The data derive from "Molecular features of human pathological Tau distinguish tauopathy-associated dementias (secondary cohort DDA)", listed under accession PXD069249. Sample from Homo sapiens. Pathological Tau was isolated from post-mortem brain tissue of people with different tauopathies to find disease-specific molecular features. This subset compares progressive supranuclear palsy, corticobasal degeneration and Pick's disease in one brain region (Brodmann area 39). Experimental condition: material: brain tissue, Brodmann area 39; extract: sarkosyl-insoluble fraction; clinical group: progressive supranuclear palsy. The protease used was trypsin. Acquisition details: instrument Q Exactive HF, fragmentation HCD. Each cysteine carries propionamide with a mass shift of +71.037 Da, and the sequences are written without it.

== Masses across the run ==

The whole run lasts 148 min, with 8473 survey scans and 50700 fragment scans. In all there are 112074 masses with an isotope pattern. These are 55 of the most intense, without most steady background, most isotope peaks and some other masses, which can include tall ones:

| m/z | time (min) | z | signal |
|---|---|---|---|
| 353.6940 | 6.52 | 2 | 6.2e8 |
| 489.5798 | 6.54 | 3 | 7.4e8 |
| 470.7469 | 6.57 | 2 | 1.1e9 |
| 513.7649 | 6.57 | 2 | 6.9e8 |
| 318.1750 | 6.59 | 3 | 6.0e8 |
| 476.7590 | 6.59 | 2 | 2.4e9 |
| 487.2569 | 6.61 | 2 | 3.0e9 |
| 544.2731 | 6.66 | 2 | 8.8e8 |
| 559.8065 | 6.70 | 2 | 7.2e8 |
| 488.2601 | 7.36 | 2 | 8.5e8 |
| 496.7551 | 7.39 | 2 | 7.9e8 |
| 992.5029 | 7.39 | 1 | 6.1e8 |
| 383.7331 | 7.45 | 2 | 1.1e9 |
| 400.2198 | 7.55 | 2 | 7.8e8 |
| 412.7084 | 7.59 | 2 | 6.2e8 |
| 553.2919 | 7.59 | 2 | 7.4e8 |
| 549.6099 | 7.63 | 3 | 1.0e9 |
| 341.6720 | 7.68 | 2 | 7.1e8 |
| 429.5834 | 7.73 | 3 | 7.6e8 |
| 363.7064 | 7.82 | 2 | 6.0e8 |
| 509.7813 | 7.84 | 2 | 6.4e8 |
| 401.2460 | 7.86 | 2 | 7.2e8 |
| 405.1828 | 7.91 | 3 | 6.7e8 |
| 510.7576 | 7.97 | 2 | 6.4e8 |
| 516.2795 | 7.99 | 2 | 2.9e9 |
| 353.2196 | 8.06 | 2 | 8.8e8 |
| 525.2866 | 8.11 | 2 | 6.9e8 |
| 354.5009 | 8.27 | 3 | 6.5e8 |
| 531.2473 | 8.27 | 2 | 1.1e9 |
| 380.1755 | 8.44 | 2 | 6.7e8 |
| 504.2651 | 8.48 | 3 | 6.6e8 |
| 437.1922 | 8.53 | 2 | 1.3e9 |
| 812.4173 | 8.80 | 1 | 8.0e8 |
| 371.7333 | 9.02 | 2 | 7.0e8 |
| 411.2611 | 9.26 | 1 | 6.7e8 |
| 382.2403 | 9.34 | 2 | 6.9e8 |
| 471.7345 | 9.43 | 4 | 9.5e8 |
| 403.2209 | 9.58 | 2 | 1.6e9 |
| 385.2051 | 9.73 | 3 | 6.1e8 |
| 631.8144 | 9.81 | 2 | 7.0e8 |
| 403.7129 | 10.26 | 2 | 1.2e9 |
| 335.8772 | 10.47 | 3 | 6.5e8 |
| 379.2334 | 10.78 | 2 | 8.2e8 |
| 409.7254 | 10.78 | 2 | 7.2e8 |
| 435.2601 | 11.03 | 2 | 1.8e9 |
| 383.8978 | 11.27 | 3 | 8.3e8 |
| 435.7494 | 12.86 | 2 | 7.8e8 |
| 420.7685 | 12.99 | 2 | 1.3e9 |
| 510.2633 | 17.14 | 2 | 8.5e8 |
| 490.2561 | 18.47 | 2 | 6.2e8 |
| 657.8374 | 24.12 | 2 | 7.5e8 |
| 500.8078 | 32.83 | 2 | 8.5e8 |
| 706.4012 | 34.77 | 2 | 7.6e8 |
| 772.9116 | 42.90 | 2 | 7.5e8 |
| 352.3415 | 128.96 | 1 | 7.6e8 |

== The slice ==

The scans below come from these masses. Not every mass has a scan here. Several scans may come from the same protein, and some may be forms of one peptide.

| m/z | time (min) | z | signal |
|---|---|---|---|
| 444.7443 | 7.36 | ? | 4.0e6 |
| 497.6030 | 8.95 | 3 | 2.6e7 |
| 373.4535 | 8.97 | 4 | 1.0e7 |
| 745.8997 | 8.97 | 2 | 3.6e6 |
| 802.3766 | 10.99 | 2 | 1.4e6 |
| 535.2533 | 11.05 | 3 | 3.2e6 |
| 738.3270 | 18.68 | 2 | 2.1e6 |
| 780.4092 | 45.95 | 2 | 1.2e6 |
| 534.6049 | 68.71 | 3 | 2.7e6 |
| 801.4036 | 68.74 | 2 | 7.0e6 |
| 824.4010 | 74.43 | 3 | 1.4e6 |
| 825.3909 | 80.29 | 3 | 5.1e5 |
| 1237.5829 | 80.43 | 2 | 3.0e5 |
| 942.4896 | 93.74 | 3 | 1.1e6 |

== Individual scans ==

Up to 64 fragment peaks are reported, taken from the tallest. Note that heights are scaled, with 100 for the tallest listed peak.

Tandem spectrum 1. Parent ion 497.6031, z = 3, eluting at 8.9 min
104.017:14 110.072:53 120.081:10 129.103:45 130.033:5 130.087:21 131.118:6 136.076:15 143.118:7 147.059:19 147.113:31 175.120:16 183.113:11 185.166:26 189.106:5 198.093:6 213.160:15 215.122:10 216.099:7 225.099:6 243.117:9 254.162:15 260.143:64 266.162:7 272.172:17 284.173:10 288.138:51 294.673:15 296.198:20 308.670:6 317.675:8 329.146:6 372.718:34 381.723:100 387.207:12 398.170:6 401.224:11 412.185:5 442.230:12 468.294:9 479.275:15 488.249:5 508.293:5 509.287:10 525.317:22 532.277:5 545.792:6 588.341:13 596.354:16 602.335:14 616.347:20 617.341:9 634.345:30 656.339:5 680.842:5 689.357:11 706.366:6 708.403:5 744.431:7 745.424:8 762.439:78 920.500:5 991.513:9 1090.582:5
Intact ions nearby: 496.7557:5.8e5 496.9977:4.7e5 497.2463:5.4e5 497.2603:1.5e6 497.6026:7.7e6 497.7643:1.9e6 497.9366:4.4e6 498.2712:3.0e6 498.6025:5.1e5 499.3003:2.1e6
Proposed peptide: ICLVNDPRPQHK
Certainty: high, 99%
Protein: Bleomycin hydrolase (BLMH, Q13867)
Fragment annotation:
110.072,Imm-H
129.103,y1-18
130.087,y1-17
147.113,y1
185.166,internal LV-28
213.160,internal LV
254.162,internal PR
260.143,a2
266.162,y2-18
284.173,y2
288.138,b2
329.146,internal VND
381.723,y6^2
387.207,internal CLV
401.224,b3
442.230,internal LVND
479.275,internal PRPQ
509.287,y4
545.792,y9^2
602.335,y10^2
680.842,y11-17^2
689.357,y11^2
762.439,y6
991.513,y8
1090.582,y9

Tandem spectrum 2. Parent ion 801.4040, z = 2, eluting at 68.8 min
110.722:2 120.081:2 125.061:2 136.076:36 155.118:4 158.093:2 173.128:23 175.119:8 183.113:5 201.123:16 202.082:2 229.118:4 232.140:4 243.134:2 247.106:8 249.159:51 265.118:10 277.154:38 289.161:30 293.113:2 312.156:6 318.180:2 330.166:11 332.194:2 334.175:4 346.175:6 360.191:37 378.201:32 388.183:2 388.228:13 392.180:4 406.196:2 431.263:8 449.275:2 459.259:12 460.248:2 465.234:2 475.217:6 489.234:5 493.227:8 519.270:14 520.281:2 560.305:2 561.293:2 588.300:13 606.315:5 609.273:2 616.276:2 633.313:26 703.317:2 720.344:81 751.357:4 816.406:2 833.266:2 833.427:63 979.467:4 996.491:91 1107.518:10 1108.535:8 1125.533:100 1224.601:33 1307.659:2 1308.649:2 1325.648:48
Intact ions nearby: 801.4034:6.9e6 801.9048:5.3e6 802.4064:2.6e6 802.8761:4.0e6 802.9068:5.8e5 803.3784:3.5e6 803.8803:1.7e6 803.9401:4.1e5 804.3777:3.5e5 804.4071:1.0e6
Proposed peptide: LYTVEYLSNMVGGR
Certainty: high, 99%
Protein: Bleomycin hydrolase (BLMH, Q13867)
Fragment annotation:
136.076,Imm-Y
158.093,y1-17
173.128,internal TV-28
175.119,y1
183.113,internal TV-18
201.123,internal TV
202.082,internal SN
229.118,internal VE
232.140,y2
247.106,internal YT-18
249.159,a2
265.118,internal YT
277.154,b2
289.161,y3
293.113,internal EY
312.156,internal TVE-18
330.166,internal TVE
360.191,b3-18
378.201,b3
388.183,internal EYL-18
388.228,y4
392.180,internal VEY
406.196,internal EYL
459.259,b4-18
493.227,internal YTVE
519.270,y5
588.300,b5-18
606.315,b5
633.313,y6
703.317,y7-17
720.344,y7
751.357,b6-18
816.406,y8-17
833.427,y8
979.467,y9-17
996.491,y9
1107.518,y10-18
1125.533,y10
1224.601,y11
1325.648,y12

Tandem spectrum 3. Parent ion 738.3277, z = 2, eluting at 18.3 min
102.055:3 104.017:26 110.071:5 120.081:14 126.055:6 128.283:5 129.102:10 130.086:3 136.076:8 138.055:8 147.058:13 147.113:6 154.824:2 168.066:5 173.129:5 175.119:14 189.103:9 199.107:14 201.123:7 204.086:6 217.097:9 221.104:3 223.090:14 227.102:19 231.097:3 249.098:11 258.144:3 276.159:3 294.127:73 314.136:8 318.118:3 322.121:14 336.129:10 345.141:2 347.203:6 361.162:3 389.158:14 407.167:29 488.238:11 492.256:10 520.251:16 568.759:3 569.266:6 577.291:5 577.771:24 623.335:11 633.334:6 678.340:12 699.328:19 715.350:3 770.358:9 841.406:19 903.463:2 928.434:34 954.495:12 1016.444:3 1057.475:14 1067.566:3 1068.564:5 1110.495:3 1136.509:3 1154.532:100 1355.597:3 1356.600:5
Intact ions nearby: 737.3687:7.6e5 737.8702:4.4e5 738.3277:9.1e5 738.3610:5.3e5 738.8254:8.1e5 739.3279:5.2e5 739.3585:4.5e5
Proposed peptide: CFPESYTTEATR
Certainty: high, 99%
Protein: Bleomycin hydrolase (BLMH, Q13867)
Fragment annotation:
102.055,Imm-E
120.081,Imm-F
136.076,Imm-Y
147.058,a1
175.119,y1
199.107,internal PE-28
227.102,internal PE
231.097,internal TE
294.127,a2
314.136,internal PES
322.121,b2
347.203,y3
568.759,y10-18^2
577.291,y5
577.771,y10^2
678.340,y6
841.406,y7
928.434,y8
1057.475,y9
1136.509,y10-18
1154.532,y10

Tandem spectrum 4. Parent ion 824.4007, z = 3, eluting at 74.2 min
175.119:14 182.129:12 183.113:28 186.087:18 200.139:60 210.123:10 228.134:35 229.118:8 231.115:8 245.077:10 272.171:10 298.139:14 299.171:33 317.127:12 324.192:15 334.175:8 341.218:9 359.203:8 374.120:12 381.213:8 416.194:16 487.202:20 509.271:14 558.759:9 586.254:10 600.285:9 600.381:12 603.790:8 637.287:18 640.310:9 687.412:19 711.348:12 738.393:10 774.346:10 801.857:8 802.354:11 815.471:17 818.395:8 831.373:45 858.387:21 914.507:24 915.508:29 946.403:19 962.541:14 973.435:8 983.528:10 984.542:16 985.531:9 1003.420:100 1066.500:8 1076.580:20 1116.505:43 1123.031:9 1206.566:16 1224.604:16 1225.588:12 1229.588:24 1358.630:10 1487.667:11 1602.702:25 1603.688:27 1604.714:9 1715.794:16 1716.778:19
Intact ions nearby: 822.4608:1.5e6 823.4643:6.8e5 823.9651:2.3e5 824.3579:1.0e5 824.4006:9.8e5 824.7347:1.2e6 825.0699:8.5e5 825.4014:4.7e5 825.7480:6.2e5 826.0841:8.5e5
Proposed peptide: QVLGQMVIDEELLGDGHS[Formyl]YSPR
Certainty: fairly high, 85%
Protein: Proteasome subunit beta type-4 (PSMB4, P28070)
Fragment annotation:
175.119,y1
186.087,internal GQ
200.139,a2
210.123,b2-18
228.134,b2
229.118,internal ID
231.115,internal MV
245.077,internal DE
272.171,y2
299.171,internal LGQ
317.127,internal GQM
324.192,b3-17
341.218,b3
359.203,y3
374.120,internal DEE
381.213,b4-17
416.194,y7^2
487.202,internal IDEE
509.271,b5-17
558.759,y10^2
637.287,y5
640.310,b6-17
738.393,b7-18
774.346,y6
801.857,y14^2
802.354,y14^2+i
818.395,precursor-18^3
831.373,y7
858.387,y15^2
946.403,y8
1003.420,y9
1116.505,y10
1224.604,b11-18
1229.588,y11
1358.630,y12
1487.667,y13
1602.702,y14
1715.794,y15

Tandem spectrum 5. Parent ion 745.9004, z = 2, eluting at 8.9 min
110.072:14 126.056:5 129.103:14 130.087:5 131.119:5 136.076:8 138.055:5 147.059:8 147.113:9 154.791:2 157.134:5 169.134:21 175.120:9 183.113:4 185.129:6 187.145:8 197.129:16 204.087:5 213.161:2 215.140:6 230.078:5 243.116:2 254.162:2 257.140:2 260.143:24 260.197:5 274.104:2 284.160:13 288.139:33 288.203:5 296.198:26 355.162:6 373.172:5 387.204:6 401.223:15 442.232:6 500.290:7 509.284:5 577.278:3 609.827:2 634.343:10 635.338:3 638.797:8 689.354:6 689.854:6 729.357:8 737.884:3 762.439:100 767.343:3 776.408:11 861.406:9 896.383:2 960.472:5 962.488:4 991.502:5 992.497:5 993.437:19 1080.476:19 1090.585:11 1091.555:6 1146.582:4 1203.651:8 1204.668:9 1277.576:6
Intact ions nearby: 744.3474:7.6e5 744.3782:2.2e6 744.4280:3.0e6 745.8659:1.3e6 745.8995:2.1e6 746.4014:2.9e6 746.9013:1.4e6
Same neutral mass as scan 1, at another charge and at about the same time. The peaks in common include scan 1's b2, b3, y1, y4, y6, y8, y9 and y11^2.
Proposed peptide: ICLVNDPRPQHK
Certainty: high, 99%
Protein: Bleomycin hydrolase (BLMH, Q13867)
Fragment annotation:
110.072,Imm-H
129.103,y1-18
130.087,y1-17
147.113,y1
213.161,internal LV
230.078,internal ND
254.162,internal PR
260.143,a2
288.139,b2
387.204,internal CLV
401.223,b3
442.232,internal LVND
500.290,b4
509.284,y4
689.354,y11^2
689.854,y11^2+i
729.357,b6
762.439,y6
991.502,y8
992.497,y8+i
1090.585,y9
1203.651,y10

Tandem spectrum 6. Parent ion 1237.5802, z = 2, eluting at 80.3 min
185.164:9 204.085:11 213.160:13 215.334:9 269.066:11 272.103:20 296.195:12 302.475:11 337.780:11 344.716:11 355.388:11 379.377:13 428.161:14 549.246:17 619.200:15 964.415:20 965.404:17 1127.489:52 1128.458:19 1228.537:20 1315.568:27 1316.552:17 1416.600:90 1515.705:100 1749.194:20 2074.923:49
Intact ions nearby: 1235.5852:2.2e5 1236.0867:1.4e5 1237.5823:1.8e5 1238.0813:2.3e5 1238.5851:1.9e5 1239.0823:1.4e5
Proposed peptide: LVTSPCCIVTSTYGWTANMER
Certainty: fairly high, 90%
Protein: Heat shock protein HSP 90-alpha (HSP90AA1, P07900)
Fragment annotation:
185.164,a2
213.160,b2
272.103,internal PC
296.195,b3-18
549.246,y4
964.415,y8
1127.489,y9
1228.537,y10
1315.568,y11
1416.600,y12
1515.705,y13

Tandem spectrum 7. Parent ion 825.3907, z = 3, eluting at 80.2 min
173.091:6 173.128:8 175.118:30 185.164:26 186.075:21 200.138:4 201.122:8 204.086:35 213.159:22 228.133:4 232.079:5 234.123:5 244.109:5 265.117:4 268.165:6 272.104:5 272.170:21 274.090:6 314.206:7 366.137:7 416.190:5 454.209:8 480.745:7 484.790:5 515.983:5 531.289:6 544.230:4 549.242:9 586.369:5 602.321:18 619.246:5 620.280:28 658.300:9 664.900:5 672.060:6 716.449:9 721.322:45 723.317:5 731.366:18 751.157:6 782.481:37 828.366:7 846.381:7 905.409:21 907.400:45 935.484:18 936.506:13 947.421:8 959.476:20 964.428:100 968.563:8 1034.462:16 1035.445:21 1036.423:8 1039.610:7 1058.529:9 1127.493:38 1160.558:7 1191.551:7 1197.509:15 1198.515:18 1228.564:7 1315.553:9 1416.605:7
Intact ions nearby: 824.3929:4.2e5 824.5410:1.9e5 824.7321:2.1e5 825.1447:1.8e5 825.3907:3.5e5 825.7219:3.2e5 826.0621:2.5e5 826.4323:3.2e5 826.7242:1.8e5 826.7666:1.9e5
Same neutral mass as scan 6, in a different charge state and at about the same time. Recurring here: scan 6's b2, y4, y8, y9, y10, y11 and y12.
Proposed peptide: LVTSPCCIVTSTYGWTANMER
Certainty: high, 99%
Protein: Heat shock protein HSP 90-alpha (HSP90AA1, P07900)
Fragment annotation:
173.091,internal TA
173.128,internal VT-28
175.118,y1
185.164,a2
201.122,internal VT
213.159,b2
244.109,internal GW
265.117,internal TY
272.104,internal PC
314.206,b3
416.190,internal GWTA
454.209,y7^2
549.242,y4
620.280,y5
658.300,y11^2
721.322,y6
828.366,b7-18
846.381,b7
907.400,y7
947.421,y8-17
959.476,b8
964.428,y8
1058.529,b9
1127.493,y9
1228.564,y10
1315.553,y11
1416.605,y12

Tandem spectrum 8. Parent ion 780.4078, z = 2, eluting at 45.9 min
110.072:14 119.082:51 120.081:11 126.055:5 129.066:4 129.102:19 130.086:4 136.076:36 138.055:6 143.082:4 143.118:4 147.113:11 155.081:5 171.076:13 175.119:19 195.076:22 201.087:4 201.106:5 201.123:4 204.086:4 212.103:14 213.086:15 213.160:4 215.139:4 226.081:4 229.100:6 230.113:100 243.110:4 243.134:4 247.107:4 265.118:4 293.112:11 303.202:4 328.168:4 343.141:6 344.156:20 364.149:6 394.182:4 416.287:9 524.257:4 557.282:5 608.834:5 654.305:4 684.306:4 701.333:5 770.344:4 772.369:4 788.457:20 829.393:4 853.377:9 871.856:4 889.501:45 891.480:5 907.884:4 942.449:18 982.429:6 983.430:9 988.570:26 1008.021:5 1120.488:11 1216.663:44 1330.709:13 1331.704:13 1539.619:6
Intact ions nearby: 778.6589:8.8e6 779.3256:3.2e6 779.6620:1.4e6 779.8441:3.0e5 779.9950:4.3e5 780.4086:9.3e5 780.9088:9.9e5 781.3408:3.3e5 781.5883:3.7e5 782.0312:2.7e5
Proposed peptide: TQNPMVTGTS[Formyl]VLGVK
Certainty: low, 60%
Also possible: TQNPMVTGT[Formyl]SVLGVK (very low, 25%)
Protein: Proteasome subunit beta type-4 (PSMB4, P28070)
Fragment annotation for the leading candidate:
129.102,y1-18
130.086,y1-17
147.113,y1
201.106,internal PM-28
201.123,internal VT
212.103,b2-18
213.086,b2-17
213.160,internal VL
229.100,internal PM
230.113,b2
243.110,internal QN
303.202,y3
328.168,internal PMV
343.141,internal NPM
344.156,b3
416.287,y4
608.834,y12^2
772.369,b7
788.457,y8
829.393,b8
889.501,y9
988.570,y10
1216.663,y12
1330.709,y13
1331.704,y13+i

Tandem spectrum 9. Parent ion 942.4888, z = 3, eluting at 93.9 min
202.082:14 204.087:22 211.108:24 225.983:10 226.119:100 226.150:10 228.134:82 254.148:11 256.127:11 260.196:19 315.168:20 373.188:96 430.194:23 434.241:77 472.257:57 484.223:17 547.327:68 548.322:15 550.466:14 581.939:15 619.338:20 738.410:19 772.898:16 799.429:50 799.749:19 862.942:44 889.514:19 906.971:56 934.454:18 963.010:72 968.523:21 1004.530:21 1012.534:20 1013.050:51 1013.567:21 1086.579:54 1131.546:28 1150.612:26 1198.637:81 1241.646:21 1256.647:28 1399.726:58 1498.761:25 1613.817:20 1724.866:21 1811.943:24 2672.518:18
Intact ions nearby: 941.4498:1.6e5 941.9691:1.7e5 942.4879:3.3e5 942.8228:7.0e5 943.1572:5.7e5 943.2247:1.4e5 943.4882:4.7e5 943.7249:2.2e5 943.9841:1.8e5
Proposed peptide: LNSDPQFVLAQNVGTTHDLLDICLK
Certainty: fairly high, 90%
Protein: Bleomycin hydrolase (BLMH, Q13867)
Fragment annotation:
211.108,b2-17
228.134,b2
260.196,y2
315.168,b3
373.188,internal PQF
430.194,b4
434.241,y3
472.257,internal PQFV
547.327,y4
963.010,y17^2
1012.534,y18^2
1131.546,b21-17^2
1198.637,y21^2
1241.646,y10
1399.726,y12
1811.943,y16

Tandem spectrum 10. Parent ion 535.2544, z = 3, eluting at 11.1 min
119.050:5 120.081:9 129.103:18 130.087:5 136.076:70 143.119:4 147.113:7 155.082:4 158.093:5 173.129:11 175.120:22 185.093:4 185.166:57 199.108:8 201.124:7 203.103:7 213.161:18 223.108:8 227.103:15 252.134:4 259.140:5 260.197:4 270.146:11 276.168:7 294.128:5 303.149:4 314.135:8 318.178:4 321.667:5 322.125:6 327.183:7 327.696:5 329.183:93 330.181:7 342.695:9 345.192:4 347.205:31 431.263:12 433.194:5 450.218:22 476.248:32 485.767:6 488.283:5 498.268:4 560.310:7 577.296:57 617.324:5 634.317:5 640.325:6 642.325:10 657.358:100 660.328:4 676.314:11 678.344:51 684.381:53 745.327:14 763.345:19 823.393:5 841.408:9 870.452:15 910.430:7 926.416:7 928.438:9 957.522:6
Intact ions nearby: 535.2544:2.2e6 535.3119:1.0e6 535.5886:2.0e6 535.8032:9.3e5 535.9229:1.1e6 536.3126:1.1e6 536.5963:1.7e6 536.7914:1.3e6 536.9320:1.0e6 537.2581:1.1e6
Compared with scan 3, the neutral mass is about 128.10 Da heavier. Shared peaks include scan 3's y1, y3, y5, y6, y7 and y8. Moved by the same mass: that scan's b2 to 450.218 (b3 here).
Proposed peptide: KCFPESYTTEATR
Certainty: high, 99%
Protein: Bleomycin hydrolase (BLMH, Q13867)
Fragment annotation:
120.081,Imm-F
136.076,Imm-Y
158.093,y1-17
175.120,y1
185.093,internal TT-18
199.108,internal PE-28
203.103,internal TT
227.103,internal PE
259.140,y2-17
276.168,y2
294.128,internal CF-28
303.149,b2
314.135,internal PES
322.125,internal CF
330.181,y3-17
347.205,y3
433.194,b3-17
450.218,b3
476.248,y4
577.296,y5
660.328,y6-18
676.314,b5
678.344,y6
763.345,b6
823.393,y7-18
841.408,y7
910.430,y8-18
926.416,b7
928.438,y8

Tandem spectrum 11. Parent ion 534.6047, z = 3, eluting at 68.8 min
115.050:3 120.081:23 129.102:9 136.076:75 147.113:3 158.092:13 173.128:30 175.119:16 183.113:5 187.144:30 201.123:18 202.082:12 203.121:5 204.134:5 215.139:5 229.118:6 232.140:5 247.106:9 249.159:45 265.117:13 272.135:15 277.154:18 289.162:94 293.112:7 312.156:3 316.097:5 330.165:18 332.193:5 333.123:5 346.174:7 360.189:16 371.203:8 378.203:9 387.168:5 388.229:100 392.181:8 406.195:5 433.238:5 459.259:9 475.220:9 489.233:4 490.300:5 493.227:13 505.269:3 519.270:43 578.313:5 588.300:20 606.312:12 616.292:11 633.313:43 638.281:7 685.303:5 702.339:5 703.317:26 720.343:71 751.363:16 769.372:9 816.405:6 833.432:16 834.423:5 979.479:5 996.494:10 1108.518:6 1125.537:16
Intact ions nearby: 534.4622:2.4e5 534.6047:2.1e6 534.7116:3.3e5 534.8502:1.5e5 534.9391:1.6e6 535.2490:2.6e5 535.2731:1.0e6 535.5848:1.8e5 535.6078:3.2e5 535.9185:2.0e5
Same neutral mass as scan 2, in a different charge state and at about the same time. Shared peaks include scan 2's y3, y4, y5, y6, y7, y8, y9 and y10.
Proposed peptide: LYTVEYLSNMVGGR
Certainty: high, 99%
Protein: Bleomycin hydrolase (BLMH, Q13867)
Fragment annotation:
115.050,internal GG
136.076,Imm-Y
158.092,y1-17
173.128,internal TV-28
175.119,y1
183.113,internal TV-18
201.123,internal TV
202.082,internal SN
229.118,internal VE
232.140,y2
247.106,internal YT-18
249.159,a2
265.117,internal YT
272.135,y3-17
277.154,b2
289.162,y3
293.112,internal EY
312.156,internal TVE-18
330.165,internal TVE
333.123,internal SNM
360.189,b3-18
371.203,y4-17
378.203,b3
388.229,y4
392.181,internal VEY
406.195,internal EYL
459.259,b4-18
493.227,internal YTVE
519.270,y5
588.300,b5-18
606.312,b5
616.292,y6-17
633.313,y6
702.339,y7-18
703.317,y7-17
720.343,y7
751.363,b6-18
769.372,b6
816.405,y8-17
833.432,y8
996.494,y9
1108.518,y10-17
1125.537,y10

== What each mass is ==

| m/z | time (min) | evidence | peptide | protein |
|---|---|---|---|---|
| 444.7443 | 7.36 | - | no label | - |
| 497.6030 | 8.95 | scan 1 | ICLVNDPRPQHK | BLMH |
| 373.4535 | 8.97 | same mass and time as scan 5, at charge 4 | ICLVNDPRPQHK | BLMH |
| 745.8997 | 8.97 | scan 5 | ICLVNDPRPQHK | BLMH |
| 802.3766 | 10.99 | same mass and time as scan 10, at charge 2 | KCFPESYTTEATR | BLMH |
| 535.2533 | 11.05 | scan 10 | KCFPESYTTEATR | BLMH |
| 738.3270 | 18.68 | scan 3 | CFPESYTTEATR | BLMH |
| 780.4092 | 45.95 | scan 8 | TQNPMVTGTS[Formyl]VLGVK (site uncertain) | PSMB4 |
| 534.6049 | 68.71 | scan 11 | LYTVEYLSNMVGGR | BLMH |
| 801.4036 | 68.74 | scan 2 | LYTVEYLSNMVGGR | BLMH |
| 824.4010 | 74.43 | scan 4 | QVLGQMVIDEELLGDGHS[Formyl]YSPR | PSMB4 |
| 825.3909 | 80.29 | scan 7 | LVTSPCCIVTSTYGWTANMER | HSP90AA1 |
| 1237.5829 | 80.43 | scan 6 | LVTSPCCIVTSTYGWTANMER | HSP90AA1 |
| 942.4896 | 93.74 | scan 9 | LNSDPQFVLAQNVGTTHDLLDICLK | BLMH |

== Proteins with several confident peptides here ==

- Scans 1, 2, 3, 5, 9, 10 and 11: 5 peptides of Bleomycin hydrolase (BLMH, Q13867). These scans cover residues 18-42, 163-175, 268-279 and 283-296 of its 455 residues.
- Scans 4 and 8: 2 peptides of Proteasome subunit beta type-4 (PSMB4, P28070). These scans cover residues 46-60 and 110-131 of its 264 residues.